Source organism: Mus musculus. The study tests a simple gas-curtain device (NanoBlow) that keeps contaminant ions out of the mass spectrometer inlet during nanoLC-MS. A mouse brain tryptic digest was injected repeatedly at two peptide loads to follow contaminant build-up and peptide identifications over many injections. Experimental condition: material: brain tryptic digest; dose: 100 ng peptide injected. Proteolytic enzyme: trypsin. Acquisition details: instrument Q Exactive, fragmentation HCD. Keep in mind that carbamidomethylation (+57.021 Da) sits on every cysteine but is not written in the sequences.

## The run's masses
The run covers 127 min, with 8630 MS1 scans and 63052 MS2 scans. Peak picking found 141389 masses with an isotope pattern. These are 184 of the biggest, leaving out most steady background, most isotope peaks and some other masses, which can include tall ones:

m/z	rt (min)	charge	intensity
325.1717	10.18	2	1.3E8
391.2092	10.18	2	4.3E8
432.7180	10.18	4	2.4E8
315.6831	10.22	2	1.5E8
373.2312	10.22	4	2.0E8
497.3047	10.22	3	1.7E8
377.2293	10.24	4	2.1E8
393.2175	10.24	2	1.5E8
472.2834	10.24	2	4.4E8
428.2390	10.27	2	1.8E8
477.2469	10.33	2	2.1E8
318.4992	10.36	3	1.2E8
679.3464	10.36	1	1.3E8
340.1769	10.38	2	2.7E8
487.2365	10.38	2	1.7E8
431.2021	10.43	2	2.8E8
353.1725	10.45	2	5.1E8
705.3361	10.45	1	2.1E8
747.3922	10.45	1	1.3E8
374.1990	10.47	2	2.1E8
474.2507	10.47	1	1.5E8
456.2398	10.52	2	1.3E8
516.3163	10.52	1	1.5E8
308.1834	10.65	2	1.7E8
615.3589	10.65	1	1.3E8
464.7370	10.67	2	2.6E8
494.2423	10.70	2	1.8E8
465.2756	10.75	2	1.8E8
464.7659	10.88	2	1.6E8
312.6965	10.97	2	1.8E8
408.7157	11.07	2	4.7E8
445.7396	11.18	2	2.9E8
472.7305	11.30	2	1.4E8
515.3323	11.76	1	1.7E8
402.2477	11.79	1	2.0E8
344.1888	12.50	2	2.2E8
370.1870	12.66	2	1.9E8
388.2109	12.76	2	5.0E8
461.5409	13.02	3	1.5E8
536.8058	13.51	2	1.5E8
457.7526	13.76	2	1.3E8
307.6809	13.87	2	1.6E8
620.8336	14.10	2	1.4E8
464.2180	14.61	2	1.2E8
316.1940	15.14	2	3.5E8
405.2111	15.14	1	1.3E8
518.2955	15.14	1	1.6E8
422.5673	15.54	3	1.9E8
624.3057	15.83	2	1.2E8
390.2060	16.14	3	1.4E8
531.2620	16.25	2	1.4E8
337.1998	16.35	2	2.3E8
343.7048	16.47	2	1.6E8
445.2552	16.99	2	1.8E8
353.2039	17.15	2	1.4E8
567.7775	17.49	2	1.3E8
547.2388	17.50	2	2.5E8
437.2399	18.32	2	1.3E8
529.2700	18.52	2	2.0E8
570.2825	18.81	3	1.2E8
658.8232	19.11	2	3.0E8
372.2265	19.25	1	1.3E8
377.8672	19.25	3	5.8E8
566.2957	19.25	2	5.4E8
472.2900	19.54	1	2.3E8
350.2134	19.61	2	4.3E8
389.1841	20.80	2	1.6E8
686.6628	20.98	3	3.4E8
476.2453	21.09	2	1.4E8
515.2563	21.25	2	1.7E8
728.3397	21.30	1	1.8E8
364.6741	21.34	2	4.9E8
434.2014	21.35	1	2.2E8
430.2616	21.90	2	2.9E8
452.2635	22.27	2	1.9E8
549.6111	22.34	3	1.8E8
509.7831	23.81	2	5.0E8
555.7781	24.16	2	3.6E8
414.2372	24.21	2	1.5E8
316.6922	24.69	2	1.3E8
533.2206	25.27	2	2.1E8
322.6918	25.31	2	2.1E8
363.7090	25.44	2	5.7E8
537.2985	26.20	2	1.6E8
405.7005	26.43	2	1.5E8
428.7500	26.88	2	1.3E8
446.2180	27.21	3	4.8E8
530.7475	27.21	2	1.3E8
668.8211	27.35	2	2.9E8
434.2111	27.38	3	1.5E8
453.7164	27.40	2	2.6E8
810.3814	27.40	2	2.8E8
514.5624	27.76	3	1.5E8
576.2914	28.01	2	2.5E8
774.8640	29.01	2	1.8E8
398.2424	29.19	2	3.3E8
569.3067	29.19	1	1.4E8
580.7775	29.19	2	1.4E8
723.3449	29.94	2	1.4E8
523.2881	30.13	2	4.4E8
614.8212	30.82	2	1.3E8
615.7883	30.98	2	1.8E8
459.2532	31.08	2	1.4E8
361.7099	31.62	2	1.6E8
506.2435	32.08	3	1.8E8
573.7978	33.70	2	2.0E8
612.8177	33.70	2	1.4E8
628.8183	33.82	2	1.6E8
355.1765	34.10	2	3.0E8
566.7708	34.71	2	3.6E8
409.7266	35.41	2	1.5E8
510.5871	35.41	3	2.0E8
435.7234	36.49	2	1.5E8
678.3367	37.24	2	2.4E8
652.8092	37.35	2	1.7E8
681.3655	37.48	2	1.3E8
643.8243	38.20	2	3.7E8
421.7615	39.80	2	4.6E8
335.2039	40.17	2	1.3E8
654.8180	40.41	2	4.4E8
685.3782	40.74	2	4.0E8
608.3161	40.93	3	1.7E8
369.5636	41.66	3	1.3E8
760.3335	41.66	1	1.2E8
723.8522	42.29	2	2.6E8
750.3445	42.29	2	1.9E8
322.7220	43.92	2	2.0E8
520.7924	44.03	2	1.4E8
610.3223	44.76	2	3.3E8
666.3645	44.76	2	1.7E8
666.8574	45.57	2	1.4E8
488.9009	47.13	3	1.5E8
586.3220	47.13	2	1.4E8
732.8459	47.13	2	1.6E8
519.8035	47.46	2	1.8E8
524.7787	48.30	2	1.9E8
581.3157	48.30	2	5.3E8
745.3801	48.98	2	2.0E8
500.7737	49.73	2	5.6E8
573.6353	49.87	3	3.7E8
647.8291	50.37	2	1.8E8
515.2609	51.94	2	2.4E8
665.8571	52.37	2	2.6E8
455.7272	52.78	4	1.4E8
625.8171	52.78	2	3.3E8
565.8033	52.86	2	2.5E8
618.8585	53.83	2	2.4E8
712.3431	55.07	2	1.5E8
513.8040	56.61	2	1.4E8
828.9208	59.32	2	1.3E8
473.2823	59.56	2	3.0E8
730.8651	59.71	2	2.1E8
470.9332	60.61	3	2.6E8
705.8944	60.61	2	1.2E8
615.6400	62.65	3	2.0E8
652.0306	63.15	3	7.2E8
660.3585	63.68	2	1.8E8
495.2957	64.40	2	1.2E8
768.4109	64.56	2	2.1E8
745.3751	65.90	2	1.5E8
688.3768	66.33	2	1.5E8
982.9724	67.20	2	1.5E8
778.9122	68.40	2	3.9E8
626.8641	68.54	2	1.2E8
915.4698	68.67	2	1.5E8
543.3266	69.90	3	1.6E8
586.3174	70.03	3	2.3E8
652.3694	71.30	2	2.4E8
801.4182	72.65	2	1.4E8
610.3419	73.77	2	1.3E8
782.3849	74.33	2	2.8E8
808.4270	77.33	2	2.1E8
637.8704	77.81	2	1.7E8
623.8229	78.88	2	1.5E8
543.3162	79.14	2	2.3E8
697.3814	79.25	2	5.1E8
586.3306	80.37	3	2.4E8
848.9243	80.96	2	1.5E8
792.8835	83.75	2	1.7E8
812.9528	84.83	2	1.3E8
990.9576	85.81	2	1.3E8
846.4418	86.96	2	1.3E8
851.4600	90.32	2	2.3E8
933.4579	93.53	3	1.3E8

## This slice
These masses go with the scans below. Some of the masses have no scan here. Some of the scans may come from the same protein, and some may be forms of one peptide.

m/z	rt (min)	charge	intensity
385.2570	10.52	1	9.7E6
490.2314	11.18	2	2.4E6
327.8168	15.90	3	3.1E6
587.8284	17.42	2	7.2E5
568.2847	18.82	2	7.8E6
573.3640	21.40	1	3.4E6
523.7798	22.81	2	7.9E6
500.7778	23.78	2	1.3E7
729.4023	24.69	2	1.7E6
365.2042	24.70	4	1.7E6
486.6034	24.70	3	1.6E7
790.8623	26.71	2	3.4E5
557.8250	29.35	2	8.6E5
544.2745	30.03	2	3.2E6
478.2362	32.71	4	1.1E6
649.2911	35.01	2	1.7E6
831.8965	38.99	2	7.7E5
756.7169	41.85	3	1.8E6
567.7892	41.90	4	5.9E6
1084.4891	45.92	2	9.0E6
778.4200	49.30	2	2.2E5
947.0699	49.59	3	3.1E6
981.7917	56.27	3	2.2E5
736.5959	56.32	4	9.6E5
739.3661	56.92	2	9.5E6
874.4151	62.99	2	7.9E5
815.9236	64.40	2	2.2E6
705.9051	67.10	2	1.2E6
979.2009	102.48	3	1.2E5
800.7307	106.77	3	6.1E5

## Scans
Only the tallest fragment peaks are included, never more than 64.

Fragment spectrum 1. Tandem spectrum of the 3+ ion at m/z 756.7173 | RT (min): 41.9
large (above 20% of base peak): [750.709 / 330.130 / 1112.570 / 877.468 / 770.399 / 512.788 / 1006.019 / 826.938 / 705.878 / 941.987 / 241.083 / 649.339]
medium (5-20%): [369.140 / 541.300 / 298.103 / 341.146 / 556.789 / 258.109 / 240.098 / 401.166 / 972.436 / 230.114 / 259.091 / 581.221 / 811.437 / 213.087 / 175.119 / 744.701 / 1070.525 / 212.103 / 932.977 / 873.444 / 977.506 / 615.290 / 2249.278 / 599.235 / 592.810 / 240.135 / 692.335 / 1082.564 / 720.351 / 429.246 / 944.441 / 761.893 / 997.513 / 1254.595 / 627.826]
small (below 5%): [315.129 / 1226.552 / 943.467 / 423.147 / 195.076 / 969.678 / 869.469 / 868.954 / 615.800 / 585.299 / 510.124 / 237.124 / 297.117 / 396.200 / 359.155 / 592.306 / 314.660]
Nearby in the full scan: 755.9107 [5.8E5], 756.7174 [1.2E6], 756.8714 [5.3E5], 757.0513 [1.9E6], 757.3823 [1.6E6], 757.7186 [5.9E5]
Peptide matches: {"QEGAETLELSADGRPVTTHTR": "99%"}
From: Vesicular glutamate transporter 1 (Slc17a7, Q3TXX4)
Identified fragments: y1 = 175.119, y7 = 811.437, y9++ = 512.788, y12++ = 649.339, y13++ = 705.878, y14++ = 770.399, y15++ = 826.938, y16++ = 877.468, y17++ = 941.987, y18++ = 977.506, y19++ = 1006.019, y20++ = 1070.525, b2 = 258.109, b3 = 315.129, y3-NH3 = 396.200, y14-NH3++ = 761.893, y16-NH3++ = 868.954, y17-H2O++ = 932.977, y19-NH3++ = 997.513, b2-H2O = 240.098, b2-NH3 = 241.083, b3-H2O = 297.117, b3-NH3 = 298.103, b4-NH3 = 369.140, b6-NH3 = 599.235, b12-H2O = 1226.552, b14-H2O++ = 720.351, a2 = 230.114, precursor-H2O+++ = 750.709, internal GAET = 359.155

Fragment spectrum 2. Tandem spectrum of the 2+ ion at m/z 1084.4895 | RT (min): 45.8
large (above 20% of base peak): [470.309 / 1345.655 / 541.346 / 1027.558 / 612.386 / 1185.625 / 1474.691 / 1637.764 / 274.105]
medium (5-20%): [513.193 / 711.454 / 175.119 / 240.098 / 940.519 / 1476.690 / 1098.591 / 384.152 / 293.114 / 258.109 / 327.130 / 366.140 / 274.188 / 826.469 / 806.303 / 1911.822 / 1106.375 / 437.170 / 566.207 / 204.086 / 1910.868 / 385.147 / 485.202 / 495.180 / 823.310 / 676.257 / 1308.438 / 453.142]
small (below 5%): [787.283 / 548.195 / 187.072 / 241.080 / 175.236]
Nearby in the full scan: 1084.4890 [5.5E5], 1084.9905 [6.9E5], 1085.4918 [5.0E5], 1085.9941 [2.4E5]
Peptide matches: {"EQSGEYECSASNDVAAPVVR": "99%"}
From: Neurotrimin (Ntm, Q99PJ0)
Identified fragments: y1 = 175.119, y2 = 274.188, y4 = 470.309, y5 = 541.346, y6 = 612.386, y7 = 711.454, y8 = 826.469, y9 = 940.519, y10 = 1027.558, y11 = 1098.591, y12 = 1185.625, y13 = 1345.655, y14 = 1474.691, y15 = 1637.764, y18 = 1910.868, b2 = 258.109, b7 = 823.310, b2-H2O = 240.098, b2-NH3 = 241.080, b3-H2O = 327.130, b4-H2O = 384.152, b5-H2O = 513.193, b6-H2O = 676.257, internal GE = 187.072, internal SGE = 274.105, internal EY = 293.114, internal SGEY = 437.170, internal YEC = 453.142

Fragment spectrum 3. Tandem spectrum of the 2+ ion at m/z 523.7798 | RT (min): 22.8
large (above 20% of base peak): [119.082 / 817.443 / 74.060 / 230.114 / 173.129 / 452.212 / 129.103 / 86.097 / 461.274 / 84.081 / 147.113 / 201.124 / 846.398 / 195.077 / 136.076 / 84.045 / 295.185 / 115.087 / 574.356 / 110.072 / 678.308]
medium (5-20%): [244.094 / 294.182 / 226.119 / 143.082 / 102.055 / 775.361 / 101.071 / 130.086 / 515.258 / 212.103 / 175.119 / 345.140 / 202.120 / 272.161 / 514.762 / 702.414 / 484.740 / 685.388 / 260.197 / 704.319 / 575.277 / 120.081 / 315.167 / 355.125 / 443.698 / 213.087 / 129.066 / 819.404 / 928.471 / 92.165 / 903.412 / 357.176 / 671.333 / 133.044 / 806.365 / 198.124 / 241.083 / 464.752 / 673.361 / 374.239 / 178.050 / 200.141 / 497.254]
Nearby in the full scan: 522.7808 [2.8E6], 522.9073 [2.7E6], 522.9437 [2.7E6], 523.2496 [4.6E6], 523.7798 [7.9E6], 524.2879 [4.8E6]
Peptide matches: {"TQDQISNIK": "99%"}
From: LIM and SH3 domain protein 1 (Lasp1, Q61792)
Identified fragments: y1 = 147.113, y2 = 260.197, y3 = 374.239, y4 = 461.274, y5 = 574.356, y6 = 702.414, y7 = 817.443, b2 = 230.114, b3 = 345.140, y1-H2O = 129.103, y1-NH3 = 130.086, y6-NH3 = 685.388, y8-NH3 = 928.471, b2-H2O = 212.103, b2-NH3 = 213.087, a1 = 74.060, a2 = 202.120, precursor-NH3++ = 515.258, internal ISN = 315.167, internal DQI = 357.176, Q-NH3 immonium = 84.045, K-NH3 immonium = 84.081, L/I immonium = 86.097, Q immonium = 101.071

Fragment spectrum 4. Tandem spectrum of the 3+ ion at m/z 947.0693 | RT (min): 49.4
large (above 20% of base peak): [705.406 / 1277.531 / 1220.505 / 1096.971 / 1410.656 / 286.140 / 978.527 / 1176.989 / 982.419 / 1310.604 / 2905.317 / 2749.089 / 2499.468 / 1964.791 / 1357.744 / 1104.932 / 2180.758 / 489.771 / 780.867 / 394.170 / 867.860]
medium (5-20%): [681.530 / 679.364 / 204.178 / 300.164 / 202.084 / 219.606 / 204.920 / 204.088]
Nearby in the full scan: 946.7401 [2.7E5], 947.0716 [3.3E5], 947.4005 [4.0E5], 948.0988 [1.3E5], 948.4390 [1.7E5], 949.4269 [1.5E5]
Peptide matches: {"DAVNSCDITEYCTGDSGQ[+0.9840]CPPNLHK": "65%"}
From: Disintegrin and metalloproteinase domain-containing protein 23 (Adam23, Q9R1V7), if the peptide is right
Identified fragments: y6 = 705.406, y12 = 1310.604, y15++ = 867.860, y17 = 1964.791, y19++ = 1096.971, y20++ = 1176.989, y21++ = 1220.505, y22++ = 1277.531, b3 = 286.140, internal NS = 202.084

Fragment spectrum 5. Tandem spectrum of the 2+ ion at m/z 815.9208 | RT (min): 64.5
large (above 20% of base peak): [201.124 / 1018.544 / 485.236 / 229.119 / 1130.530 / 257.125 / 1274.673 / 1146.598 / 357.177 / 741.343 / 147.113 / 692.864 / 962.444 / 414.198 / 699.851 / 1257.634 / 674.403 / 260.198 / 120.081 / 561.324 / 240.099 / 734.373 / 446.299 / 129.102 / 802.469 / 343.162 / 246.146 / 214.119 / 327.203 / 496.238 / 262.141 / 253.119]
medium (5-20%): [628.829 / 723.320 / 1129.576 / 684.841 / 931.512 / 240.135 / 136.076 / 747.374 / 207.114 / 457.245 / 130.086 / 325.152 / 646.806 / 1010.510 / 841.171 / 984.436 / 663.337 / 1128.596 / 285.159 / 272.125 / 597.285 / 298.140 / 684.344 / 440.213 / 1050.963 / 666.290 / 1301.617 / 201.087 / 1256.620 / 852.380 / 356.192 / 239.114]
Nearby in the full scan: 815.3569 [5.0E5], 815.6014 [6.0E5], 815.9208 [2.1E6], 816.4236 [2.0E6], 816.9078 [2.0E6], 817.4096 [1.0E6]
Peptide matches: {"DLQQQSEQLDSVLK": "99%"}
From: Synaptosomal-associated protein 47 (Snap47, Q8R570)
Identified fragments: y1 = 147.113, y2 = 260.198, y4 = 446.299, y5 = 561.324, y6 = 674.403, y7 = 802.469, y8 = 931.512, y9 = 1018.544, y10 = 1146.598, b2 = 229.119, b3 = 357.177, b4 = 485.236, y1-H2O = 129.102, y1-NH3 = 130.086, y10-H2O = 1128.596, y10-NH3 = 1129.576, y11-NH3 = 1257.634, y11-H2O++ = 628.829, y12-H2O++ = 692.864, a2 = 201.124, internal QQ = 257.125

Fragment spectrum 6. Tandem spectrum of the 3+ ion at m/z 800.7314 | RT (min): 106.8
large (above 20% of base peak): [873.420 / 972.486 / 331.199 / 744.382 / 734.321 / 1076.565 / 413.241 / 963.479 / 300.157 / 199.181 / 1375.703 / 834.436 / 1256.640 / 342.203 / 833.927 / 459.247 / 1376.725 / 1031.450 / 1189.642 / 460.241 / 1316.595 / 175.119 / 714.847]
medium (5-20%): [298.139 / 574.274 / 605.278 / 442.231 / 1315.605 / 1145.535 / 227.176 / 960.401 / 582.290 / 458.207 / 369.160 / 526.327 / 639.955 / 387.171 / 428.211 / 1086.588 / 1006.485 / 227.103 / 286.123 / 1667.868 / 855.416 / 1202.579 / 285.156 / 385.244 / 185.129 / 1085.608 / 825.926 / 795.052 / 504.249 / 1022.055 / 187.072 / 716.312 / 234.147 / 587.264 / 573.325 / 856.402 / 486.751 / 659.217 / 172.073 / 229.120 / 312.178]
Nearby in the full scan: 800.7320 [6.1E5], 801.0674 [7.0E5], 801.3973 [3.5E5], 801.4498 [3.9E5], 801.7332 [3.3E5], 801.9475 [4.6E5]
Peptide matches: {"PGMTAFEPEALGNLVEGLDFHR": "99%"}
From: Calcium/calmodulin-dependent protein kinase type II subunit alpha (Camk2a, P11798)
Identified fragments: y1 = 175.119, y2 = 312.178, y3 = 459.247, y4 = 574.274, y6 = 744.382, y7 = 873.420, y8 = 972.486, y8++ = 486.751, y11 = 1256.640, y15++ = 833.927, b3 = 286.123, b4 = 387.171, b5 = 458.207, b6 = 605.278, b7 = 734.321, b10 = 1031.450, b13 = 1315.605, y7-H2O = 855.416, y7-NH3 = 856.402, y7-H2O++ = 428.211, y17-NH3++ = 963.479, b4-H2O = 369.160, b6-H2O = 587.264, b7-H2O = 716.312, precursor-NH3+++ = 795.052, internal GN = 172.073, internal AL = 185.129, internal EG = 187.072, internal EP = 227.103, internal VE = 229.120, internal LGN = 285.156, internal PEA = 298.139, internal EGL = 300.157, internal LVE = 342.203, internal PEALGN = 582.290, y15++ M+1 = 834.436

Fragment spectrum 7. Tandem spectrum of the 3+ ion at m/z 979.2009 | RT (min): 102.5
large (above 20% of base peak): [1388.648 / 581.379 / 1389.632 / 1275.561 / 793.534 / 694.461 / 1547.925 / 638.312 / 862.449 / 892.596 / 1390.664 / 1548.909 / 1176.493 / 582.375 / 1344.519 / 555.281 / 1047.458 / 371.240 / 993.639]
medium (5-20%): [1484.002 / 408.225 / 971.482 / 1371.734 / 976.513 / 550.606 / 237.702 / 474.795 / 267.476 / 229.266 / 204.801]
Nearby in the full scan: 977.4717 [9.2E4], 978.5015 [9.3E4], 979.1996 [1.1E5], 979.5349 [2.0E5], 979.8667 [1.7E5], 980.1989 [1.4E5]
Peptide matches: {"[-17.0265]-QHLGQQGADEEVIPVTQETVVLPIPVR": "90%"}
From: RIKEN cDNA D430041D05 gene (D430041D05Rik, A0A2R8VKG2)
Identified fragments: y3 = 371.240, y5 = 581.379, y6 = 694.461, y7 = 793.534, y8 = 892.596, y9 = 993.639, y14 = 1547.925, b10 = 1047.458, b11 = 1176.493, b12 = 1275.561, b13 = 1388.648, internal PVTQE = 555.281

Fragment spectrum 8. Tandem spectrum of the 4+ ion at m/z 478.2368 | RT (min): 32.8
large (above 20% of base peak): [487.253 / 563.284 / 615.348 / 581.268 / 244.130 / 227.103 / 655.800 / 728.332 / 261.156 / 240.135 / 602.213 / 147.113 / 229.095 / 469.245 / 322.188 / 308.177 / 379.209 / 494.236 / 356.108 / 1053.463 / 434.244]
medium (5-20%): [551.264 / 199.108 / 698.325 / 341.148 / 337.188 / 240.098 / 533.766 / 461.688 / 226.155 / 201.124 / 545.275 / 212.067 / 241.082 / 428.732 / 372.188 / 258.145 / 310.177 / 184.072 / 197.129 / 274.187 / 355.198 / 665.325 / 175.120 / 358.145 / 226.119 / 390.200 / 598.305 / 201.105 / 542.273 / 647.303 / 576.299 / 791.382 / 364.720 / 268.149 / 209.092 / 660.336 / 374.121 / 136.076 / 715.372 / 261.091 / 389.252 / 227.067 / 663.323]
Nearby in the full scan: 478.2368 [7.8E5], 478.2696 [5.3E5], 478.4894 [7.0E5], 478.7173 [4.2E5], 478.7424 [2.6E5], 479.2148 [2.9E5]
Peptide matches: {"KEPKPEPMEEDLPENK": "70%", "EPKPEPMEEDLPENKK": "20%"}
Different peptides fit this precursor.
From: Stress-induced-phosphoprotein 1 (Stip1, Q60864), if the peptide is right
Identified fragments, taking the likeliest candidate: y1 = 147.113, y2 = 261.156, y3 = 390.200, y4 = 487.253, y4++ = 244.130, b2 = 258.145, b3 = 355.198, b8++ = 469.245, b9++ = 533.766, b11++ = 655.800, y3-H2O = 372.188, b2-H2O = 240.135, b3-H2O = 337.188, internal PEN = 341.148, internal EED-H2O = 356.108, internal EPM = 358.145, internal EED = 374.121, internal PMEED = 602.213

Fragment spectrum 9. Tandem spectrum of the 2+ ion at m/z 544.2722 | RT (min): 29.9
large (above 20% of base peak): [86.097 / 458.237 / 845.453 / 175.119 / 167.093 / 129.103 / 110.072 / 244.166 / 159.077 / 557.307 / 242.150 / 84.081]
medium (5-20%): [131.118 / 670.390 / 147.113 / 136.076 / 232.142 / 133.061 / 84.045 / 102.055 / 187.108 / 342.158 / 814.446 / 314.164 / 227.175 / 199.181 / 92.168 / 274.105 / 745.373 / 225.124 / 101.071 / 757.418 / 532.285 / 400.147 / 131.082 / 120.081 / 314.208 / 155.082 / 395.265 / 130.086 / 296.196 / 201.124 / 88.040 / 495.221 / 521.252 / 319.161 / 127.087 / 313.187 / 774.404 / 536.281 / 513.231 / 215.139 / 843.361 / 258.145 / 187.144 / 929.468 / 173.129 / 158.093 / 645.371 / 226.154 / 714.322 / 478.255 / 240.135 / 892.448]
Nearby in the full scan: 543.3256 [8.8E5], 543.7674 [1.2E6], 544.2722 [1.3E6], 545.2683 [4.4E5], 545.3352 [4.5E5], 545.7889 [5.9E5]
Peptide matches: {"TGDGQTPQKR": "60%"}
From: Sodium/mannose cotransporter SLC5A10 (Slc5a10, Q5SWY8), if the peptide is right
Identified fragments: y1 = 175.119, y6 = 757.418, y7 = 814.446, y8 = 929.468, b2 = 159.077, b3 = 274.105, y1-NH3 = 158.093, a2 = 131.082, Q-NH3 immonium = 84.045, K-NH3 immonium = 84.081, D immonium = 88.040, Q immonium = 101.071

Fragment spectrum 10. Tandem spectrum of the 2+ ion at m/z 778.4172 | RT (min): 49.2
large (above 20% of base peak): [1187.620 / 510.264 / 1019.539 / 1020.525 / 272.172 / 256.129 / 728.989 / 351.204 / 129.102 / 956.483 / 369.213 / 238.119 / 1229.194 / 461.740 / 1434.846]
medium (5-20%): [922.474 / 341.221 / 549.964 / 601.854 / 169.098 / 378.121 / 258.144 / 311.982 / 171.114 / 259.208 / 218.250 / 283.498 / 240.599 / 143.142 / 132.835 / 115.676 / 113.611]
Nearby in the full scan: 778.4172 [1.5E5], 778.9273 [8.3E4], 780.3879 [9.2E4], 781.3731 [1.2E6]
Peptide matches: {"APSLPAPPPSGAPGSPR": "90%"}
From: Ankyrin repeat domain 34A (Ankrd34a, B2RW11)
Identified fragments: y2 = 272.172, y10 = 922.474, y10++ = 461.740, y11 = 1019.539, y11++ = 510.264, y13 = 1187.620, b2 = 169.098, b3 = 256.129, b4 = 369.213, b3-H2O = 238.119, b4-H2O = 351.204, a4 = 341.221

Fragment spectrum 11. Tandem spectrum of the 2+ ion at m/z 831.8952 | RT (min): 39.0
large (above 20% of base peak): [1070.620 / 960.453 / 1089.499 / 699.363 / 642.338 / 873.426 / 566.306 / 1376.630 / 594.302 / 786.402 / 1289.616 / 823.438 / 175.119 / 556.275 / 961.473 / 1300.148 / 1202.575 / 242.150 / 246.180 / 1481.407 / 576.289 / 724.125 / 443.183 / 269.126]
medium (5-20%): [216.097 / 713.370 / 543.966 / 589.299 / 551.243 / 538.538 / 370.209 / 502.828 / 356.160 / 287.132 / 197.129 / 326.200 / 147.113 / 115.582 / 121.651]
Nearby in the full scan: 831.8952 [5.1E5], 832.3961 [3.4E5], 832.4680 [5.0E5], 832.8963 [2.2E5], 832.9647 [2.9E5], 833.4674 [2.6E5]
Peptide matches: {"ASQSSLESSSGPPCIR": "99%"}
From: Regulating synaptic membrane exocytosis protein 1 (Rims1, Q99NE5)
Identified fragments: y1 = 175.119, y5 = 642.338, y6 = 699.363, y7 = 786.402, y8 = 873.426, y9 = 960.453, y10 = 1089.499, y11 = 1202.575, y12 = 1289.616, y13 = 1376.630, b3 = 287.132, b3-H2O = 269.126, b4-H2O = 356.160, b5-H2O = 443.183, b6-H2O = 556.275, internal SQ = 216.097

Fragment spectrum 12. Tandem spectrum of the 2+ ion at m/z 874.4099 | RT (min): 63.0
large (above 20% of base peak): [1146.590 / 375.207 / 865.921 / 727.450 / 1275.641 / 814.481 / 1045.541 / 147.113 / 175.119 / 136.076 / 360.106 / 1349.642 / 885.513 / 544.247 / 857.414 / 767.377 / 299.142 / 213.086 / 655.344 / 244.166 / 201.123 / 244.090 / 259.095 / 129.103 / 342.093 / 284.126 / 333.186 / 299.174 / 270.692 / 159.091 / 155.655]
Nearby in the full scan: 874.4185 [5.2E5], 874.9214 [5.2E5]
Peptide matches: {"EDDLETCASPALLTGR": "99%"}
From: Leucine-rich repeat and fibronectin type-III domain-containing protein 5 (Lrfn5, Q8BXA0)
Identified fragments: y1 = 175.119, y3 = 333.186, y7 = 727.450, y8 = 814.481, y9 = 885.513, y10 = 1045.541, y11 = 1146.590, y12 = 1275.641, b3 = 360.106, b3-H2O = 342.093

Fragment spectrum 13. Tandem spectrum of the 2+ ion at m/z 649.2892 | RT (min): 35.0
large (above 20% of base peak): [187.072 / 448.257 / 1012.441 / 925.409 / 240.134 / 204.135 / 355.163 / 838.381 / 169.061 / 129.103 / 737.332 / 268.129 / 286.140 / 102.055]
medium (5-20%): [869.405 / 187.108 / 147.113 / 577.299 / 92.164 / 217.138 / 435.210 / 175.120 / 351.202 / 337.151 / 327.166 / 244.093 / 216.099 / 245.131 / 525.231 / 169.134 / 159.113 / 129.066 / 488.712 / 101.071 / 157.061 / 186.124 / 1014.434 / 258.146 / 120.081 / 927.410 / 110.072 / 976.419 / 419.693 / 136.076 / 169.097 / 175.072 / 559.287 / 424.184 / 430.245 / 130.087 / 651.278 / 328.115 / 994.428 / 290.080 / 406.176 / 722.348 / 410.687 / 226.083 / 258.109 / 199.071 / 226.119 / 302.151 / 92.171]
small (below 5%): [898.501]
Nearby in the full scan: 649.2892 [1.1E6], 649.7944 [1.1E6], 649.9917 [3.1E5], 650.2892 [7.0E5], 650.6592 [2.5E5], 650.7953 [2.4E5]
Peptide matches: {"EGVSSTCEPFGK": "99%"}
From: Synaptosomal-associated protein 47 (Snap47, Q8R570)
Identified fragments: y1 = 147.113, y2 = 204.135, y3 = 351.202, y4 = 448.257, y5 = 577.299, y6 = 737.332, y7 = 838.381, y7++ = 419.693, y8 = 925.409, y9 = 1012.441, b2 = 187.072, b3 = 286.140, y1-H2O = 129.103, y1-NH3 = 130.087, y2-H2O = 186.124, y2-NH3 = 187.108, y4-H2O = 430.245, y5-H2O = 559.287, y7-H2O++ = 410.687, y9-H2O = 994.428, b2-H2O = 169.061, b3-H2O = 268.129, b4-H2O = 355.163, a1 = 102.055, a3 = 258.146, internal SS-H2O = 157.061, internal SS = 175.072, internal PF = 245.131, internal CE = 290.080, internal PFG = 302.151, F immonium = 120.081

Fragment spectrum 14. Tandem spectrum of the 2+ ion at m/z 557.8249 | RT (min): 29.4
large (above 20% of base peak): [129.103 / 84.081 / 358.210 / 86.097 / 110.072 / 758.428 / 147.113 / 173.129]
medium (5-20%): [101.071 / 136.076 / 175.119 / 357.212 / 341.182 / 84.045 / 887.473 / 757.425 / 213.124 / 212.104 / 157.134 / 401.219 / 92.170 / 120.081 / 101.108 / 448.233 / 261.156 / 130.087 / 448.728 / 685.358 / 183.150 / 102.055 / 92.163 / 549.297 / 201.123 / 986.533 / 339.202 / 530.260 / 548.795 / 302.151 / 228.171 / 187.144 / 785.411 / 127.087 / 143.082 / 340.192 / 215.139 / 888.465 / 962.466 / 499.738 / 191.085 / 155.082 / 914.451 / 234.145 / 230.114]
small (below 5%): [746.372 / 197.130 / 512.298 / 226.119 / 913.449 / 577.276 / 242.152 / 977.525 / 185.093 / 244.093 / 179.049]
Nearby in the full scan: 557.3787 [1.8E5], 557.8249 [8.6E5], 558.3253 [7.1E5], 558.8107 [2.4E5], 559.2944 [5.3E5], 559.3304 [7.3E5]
Peptide matches: {"KVEPGFVPNK": "90%"}
From: Serine/threonine-protein kinase 32C (Stk32c, Q8QZV4)
Identified fragments: y1 = 147.113, y2 = 261.156, y3 = 358.210, y7 = 758.428, y8 = 887.473, y9 = 986.533, b2 = 228.171, b3 = 357.212, b7 = 757.425, y1-H2O = 129.103, y1-NH3 = 130.087, y3-NH3 = 341.182, b3-H2O = 339.202, b3-NH3 = 340.192, a1 = 101.108, precursor-NH3++ = 549.297, internal PGF = 302.151, internal PGFV = 401.219, E-H2O immonium = 84.045, K-NH3 immonium = 84.081, E immonium = 102.055, F immonium = 120.081

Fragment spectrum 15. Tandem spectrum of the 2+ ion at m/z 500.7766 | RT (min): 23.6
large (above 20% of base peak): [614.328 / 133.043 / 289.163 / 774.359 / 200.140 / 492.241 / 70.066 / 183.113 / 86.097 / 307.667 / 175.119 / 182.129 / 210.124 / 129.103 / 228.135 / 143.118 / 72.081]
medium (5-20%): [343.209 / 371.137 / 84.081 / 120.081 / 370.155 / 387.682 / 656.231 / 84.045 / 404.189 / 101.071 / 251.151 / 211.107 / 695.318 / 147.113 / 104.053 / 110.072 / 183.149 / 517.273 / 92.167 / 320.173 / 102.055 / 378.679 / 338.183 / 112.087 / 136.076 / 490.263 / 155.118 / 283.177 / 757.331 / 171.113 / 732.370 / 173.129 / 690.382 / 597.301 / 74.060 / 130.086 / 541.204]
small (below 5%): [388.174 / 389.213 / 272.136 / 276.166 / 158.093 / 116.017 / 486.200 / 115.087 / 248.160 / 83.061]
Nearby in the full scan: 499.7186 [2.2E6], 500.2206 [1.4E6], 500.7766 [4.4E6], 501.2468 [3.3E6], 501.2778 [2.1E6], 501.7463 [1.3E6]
Peptide matches: not identified

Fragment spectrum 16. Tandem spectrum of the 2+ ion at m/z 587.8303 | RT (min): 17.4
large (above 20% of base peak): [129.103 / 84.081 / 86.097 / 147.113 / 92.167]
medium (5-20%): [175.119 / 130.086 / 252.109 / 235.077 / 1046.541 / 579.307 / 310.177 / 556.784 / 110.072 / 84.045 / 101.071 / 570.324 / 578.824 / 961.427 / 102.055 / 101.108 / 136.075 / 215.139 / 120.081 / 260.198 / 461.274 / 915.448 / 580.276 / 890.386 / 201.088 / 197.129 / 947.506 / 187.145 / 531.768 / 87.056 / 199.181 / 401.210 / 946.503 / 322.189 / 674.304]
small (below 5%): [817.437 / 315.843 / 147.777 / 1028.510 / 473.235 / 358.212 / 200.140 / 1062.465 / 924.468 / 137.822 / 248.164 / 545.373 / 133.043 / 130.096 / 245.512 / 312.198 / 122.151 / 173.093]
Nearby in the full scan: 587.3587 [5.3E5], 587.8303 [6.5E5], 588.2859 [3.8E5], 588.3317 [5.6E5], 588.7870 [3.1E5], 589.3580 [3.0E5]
Relative to scan 3, the neutral mass is about 128.10 Da heavier. The peaks in common include that scan's y1, y2, y4 and y7. Moved by the same mass: scan 3's b2 to 358.212 (b3 here), b3 to 473.235 (b4 here).
Peptide matches: {"KTQDQISNIK": "99%"}
From: LIM and SH3 domain protein 1 (Lasp1, Q61792)
Identified fragments: y1 = 147.113, y2 = 260.198, y4 = 461.274, y7 = 817.437, y9 = 1046.541, b3 = 358.212, b4 = 473.235, b7++ = 401.210, b8 = 915.448, y1-H2O = 129.103, y1-NH3 = 130.086, a1 = 101.108, precursor-H2O++ = 578.824, precursor-NH3++ = 579.307, Q-NH3 immonium = 84.045, K-NH3 immonium = 84.081, L/I immonium = 86.097, N immonium = 87.056, Q immonium = 101.071

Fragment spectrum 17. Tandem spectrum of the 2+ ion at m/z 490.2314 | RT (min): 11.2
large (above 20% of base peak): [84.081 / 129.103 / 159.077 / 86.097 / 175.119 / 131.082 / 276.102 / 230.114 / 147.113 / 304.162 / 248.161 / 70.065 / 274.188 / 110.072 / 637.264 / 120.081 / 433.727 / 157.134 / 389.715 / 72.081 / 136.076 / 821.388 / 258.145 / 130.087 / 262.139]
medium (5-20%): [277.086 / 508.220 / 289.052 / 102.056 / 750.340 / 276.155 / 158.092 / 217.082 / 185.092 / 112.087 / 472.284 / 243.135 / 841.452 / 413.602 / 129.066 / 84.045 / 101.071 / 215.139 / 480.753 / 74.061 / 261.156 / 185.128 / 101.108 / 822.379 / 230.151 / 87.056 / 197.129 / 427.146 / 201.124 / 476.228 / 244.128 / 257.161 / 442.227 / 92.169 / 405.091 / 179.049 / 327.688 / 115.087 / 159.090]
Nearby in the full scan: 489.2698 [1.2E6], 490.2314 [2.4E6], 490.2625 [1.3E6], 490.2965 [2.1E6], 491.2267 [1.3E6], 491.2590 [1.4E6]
Peptide matches: {"SAAIESCNK": "99%"}
From: Peptidyl-prolyl cis-trans isomerase FKBP4 (Fkbp4, P30416)
Identified fragments: y1 = 147.113, y2 = 261.156, y4 = 508.220, y5 = 637.264, y6 = 750.340, y7 = 821.388, b2 = 159.077, b3 = 230.114, y1-H2O = 129.103, y1-NH3 = 130.087, y2-NH3 = 244.128, a2 = 131.082, E-H2O immonium = 84.045, K-NH3 immonium = 84.081, L/I immonium = 86.097, N immonium = 87.056, K immonium = 101.108, E immonium = 102.056

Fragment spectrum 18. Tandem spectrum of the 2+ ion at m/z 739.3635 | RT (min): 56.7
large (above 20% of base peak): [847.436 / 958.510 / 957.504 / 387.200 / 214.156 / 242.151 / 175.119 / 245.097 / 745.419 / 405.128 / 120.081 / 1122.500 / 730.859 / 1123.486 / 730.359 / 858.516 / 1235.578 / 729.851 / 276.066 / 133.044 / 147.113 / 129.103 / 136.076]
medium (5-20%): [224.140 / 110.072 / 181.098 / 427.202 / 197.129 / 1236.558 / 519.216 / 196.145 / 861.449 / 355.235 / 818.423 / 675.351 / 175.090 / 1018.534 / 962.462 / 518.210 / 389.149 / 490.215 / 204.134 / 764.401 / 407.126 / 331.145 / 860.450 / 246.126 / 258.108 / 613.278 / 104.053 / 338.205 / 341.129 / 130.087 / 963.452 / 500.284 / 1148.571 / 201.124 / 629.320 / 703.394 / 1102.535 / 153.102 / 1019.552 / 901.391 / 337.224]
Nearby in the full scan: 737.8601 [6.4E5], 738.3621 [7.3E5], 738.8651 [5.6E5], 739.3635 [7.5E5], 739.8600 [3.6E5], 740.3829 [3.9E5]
Peptide matches: {"QLICDPSYIPDR picked at isotope +1": "90%"}
From: Rab GDP dissociation inhibitor alpha (Gdi1, P50396)
Identified fragments: y1 = 175.119, y3 = 387.200, y4 = 500.284, y7 = 847.436, y8 = 962.462, y9 = 1122.500, y10 = 1235.578, b2 = 242.151, b3 = 355.235, b2-H2O = 224.140, b3-H2O = 337.224, b3-NH3 = 338.205, a2 = 214.156, internal ICD = 389.149, C(cam) immonium = 133.044, Y immonium = 136.076

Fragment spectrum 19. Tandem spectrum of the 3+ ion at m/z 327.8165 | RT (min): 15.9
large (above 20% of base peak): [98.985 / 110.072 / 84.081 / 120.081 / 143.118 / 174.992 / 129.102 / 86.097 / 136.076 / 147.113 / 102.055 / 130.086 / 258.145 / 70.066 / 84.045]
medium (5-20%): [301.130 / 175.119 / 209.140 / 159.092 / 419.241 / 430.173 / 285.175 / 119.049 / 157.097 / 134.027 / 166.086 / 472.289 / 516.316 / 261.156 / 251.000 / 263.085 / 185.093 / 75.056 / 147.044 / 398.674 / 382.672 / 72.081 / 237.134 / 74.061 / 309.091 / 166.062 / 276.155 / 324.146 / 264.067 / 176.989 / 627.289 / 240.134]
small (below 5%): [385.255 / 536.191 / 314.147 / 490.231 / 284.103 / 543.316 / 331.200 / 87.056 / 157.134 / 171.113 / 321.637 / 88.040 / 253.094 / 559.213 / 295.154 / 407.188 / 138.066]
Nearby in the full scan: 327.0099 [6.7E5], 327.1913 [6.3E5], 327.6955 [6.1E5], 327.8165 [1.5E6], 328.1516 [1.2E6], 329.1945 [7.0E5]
Peptide matches: {"YHEEFEK": "99%"}
From: LIM and SH3 domain protein 1 (Lasp1, Q61792)
Identified fragments: y1 = 147.113, y1++ = 74.061, y2 = 276.155, b2 = 301.130, b3 = 430.173, b4 = 559.213, y1-H2O = 129.102, y1-NH3 = 130.086, y2-H2O = 258.145, E-H2O immonium = 84.045, K-NH3 immonium = 84.081, E immonium = 102.055, H immonium = 110.072, F immonium = 120.081, Y immonium = 136.076

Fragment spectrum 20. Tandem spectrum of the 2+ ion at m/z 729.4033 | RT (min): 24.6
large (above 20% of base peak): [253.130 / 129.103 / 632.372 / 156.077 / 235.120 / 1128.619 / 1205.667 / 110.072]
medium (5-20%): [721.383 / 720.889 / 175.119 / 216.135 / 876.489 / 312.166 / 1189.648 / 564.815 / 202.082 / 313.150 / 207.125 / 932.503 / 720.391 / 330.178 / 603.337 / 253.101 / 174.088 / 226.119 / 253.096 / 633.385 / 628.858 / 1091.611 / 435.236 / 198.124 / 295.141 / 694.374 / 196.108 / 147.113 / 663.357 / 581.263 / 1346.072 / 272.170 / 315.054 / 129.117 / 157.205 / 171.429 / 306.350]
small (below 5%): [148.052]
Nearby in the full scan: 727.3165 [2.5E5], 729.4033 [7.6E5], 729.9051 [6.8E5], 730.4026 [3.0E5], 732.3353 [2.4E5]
Peptide matches: {"NSKPVHTTILNPH": "99%"}
From: Calcium/calmodulin-dependent protein kinase type II subunit alpha (Camk2a, P11798)
Identified fragments: y1 = 156.077, y2 = 253.130, y8 = 932.503, y10 = 1128.619, y10++ = 564.815, y11++ = 628.858, b2 = 202.082, b3 = 330.178, b6 = 663.357, b10 = 1091.611, b11 = 1205.667, b11++ = 603.337, y2-H2O = 235.120, b3-H2O = 312.166, b3-NH3 = 313.150, a2 = 174.088, precursor-H2O++ = 720.391, precursor-NH3++ = 720.889, internal SK-H2O = 198.124, internal SK = 216.135, internal PVHT = 435.236, H immonium = 110.072

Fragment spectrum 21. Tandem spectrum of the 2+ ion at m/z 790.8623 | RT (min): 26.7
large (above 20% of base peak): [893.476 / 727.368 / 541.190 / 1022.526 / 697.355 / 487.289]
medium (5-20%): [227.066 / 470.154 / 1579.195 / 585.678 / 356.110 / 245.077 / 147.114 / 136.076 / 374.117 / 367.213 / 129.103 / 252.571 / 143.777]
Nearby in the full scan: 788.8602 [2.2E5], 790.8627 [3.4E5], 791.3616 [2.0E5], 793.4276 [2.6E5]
Peptide matches: {"EDENAEPVGTTYQK": "90%"}
From: Drebrin (Dbn1, Q9QXS6)
Identified fragments: y1 = 147.114, y6 = 697.355, y8 = 893.476, y9 = 1022.526, b2 = 245.077, b3 = 374.117, y1-H2O = 129.103, b2-H2O = 227.066, b3-H2O = 356.110, b4-H2O = 470.154, b5-H2O = 541.190, Y immonium = 136.076

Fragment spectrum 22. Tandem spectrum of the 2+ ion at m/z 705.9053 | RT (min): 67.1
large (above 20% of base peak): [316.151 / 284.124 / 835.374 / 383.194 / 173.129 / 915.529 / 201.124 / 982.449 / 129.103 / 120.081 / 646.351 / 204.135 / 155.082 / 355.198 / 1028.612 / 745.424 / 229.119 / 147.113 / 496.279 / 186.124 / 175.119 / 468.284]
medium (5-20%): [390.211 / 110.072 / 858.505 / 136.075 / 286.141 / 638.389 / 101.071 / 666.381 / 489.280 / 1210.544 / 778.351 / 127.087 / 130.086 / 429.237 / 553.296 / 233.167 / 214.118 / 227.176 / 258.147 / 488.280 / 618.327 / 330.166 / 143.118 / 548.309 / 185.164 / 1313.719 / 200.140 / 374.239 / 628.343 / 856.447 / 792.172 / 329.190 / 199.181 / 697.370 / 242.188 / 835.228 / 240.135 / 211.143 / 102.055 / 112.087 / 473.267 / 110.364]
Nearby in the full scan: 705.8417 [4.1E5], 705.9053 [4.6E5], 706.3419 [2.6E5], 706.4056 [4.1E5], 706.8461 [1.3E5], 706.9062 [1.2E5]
Peptide matches: {"PGEVLGLVGTNGIGK": "90%"}
Identified fragments: y1 = 147.113, y2 = 204.135, y4 = 374.239, y5 = 488.280, y7 = 646.351, y8 = 745.424, y9 = 858.505, y10 = 915.529, y11 = 1028.612, b2 = 155.082, b3 = 284.124, b4 = 383.194, b5 = 496.279, b6 = 553.296, b7 = 666.381, y1-H2O = 129.103, y1-NH3 = 130.086, y2-H2O = 186.124, y7-H2O = 628.343, a2 = 127.087, a4 = 355.198, a5 = 468.284, a7 = 638.389, internal VGT-H2O = 240.135, internal VGT = 258.147, internal GEV = 286.141, E immonium = 102.055
Probably mixed in: SLDLFGCEVTNR (2+), giving y1 = 175.119, b2 = 201.124, b3 = 316.151, y3 = 390.211, b4 = 429.237, y4 = 489.280, y6 = 778.351, y7 = 835.374, y8 = 982.449

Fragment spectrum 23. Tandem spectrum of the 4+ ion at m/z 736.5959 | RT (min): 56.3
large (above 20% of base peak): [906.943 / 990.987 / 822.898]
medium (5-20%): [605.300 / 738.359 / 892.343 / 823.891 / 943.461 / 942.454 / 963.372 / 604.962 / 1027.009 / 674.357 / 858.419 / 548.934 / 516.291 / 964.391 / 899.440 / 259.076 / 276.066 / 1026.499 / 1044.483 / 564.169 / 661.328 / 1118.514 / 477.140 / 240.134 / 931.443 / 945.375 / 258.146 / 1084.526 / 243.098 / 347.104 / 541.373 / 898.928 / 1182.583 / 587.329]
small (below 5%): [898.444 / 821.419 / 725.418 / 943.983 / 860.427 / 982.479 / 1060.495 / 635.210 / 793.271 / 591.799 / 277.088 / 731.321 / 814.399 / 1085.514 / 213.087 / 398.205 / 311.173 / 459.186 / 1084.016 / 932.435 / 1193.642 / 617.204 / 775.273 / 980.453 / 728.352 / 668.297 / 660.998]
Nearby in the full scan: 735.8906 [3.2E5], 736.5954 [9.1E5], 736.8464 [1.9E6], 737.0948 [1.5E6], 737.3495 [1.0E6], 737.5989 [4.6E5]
Peptide matches: {"VASASGGSCDAPAPAPFNHRPGRPYCPF": "90%"}
From: Drebrin (Dbn1, Q9QXS6)
Identified fragments: y13++ = 822.898, y13+++ = 548.934, y14++ = 858.419, y15++ = 906.943, y15+++ = 604.962, y16++ = 942.454, y17++ = 990.987, y17+++ = 660.998, y18++ = 1026.499, y19++ = 1084.016, b3 = 258.146, b10 = 892.343, b11 = 963.372, y15-NH3++ = 898.444, y17-NH3++ = 982.479, b3-H2O = 240.134, b4-H2O = 311.173, b5-H2O = 398.205, b11-H2O = 945.375, b22-NH3++ = 1044.483, internal CD = 276.066, internal CDA = 347.104, y15+++ M+1 = 605.300, y17+++ M+1 = 661.328, y18++ M+1 = 1027.009, y19++ M+1 = 1084.526

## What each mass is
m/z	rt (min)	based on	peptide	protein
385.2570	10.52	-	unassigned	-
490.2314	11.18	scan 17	SAAIESCNK	Fkbp4
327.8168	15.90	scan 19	YHEEFEK	Lasp1
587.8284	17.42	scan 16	KTQDQISNIK	Lasp1
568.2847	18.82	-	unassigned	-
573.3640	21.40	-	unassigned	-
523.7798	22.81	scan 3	TQDQISNIK	Lasp1
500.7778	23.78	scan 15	unassigned	-
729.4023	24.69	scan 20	NSKPVHTTILNPH	Camk2a
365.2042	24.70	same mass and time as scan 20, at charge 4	NSKPVHTTILNPH	Camk2a
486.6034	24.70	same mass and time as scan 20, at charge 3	NSKPVHTTILNPH	Camk2a
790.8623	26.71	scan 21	EDENAEPVGTTYQK	Dbn1
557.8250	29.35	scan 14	KVEPGFVPNK	Stk32c
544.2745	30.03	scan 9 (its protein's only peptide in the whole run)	TGDGQTPQKR (uncertain)	Slc5a10, if the peptide is right (rests on one peptide)
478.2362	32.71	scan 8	KEPKPEPMEEDLPENK (uncertain)	Stip1, if the peptide is right
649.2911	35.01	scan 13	EGVSSTCEPFGK	Snap47
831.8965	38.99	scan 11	ASQSSLESSSGPPCIR	Rims1
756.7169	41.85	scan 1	QEGAETLELSADGRPVTTHTR	Slc17a7
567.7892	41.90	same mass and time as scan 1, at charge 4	QEGAETLELSADGRPVTTHTR	Slc17a7
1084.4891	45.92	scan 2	EQSGEYECSASNDVAAPVVR	Ntm
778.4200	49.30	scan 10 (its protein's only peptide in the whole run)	APSLPAPPPSGAPGSPR	Ankrd34a (rests on one peptide)
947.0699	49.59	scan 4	DAVNSCDITEYCTGDSGQ[+0.9840]CPPNLHK (uncertain)	Adam23, if the peptide is right
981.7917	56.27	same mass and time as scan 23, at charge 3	VASASGGSCDAPAPAPFNHRPGRPYCPF	Dbn1
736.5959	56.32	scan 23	VASASGGSCDAPAPAPFNHRPGRPYCPF	Dbn1
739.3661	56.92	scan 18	QLICDPSYIPDR picked at isotope +1	Gdi1
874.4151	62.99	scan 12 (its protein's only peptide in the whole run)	EDDLETCASPALLTGR	Lrfn5 (rests on one peptide)
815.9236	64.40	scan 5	DLQQQSEQLDSVLK	Snap47
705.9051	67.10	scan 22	PGEVLGLVGTNGIGK	-
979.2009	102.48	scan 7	[-17.0265]-QHLGQQGADEEVIPVTQETVVLPIPVR	RIKEN cDNA D430041D05 gene (A0A2R8VKG2)
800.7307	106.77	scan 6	PGMTAFEPEALGNLVEGLDFHR	Camk2a

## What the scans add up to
- Scans 3, 16 and 19: 3 peptides of LIM and SH3 domain protein 1 (Lasp1, Q61792). These scans cover residues 112-128 of its 263 residues.
- Scans 5 and 13: 2 peptides of Synaptosomal-associated protein 47 (Snap47, Q8R570). These scans cover residues 139-152 and 194-205 of its 413 residues.
- Scans 6 and 20: 2 peptides of Calcium/calmodulin-dependent protein kinase type II subunit alpha (Camk2a, P11798). These scans cover residues 375-396 and 406-418 of its 478 residues.
- Scans 21 and 23: 2 peptides of Drebrin (Dbn1, Q9QXS6). These scans cover residues 152-165 and 300-327 of its 706 residues.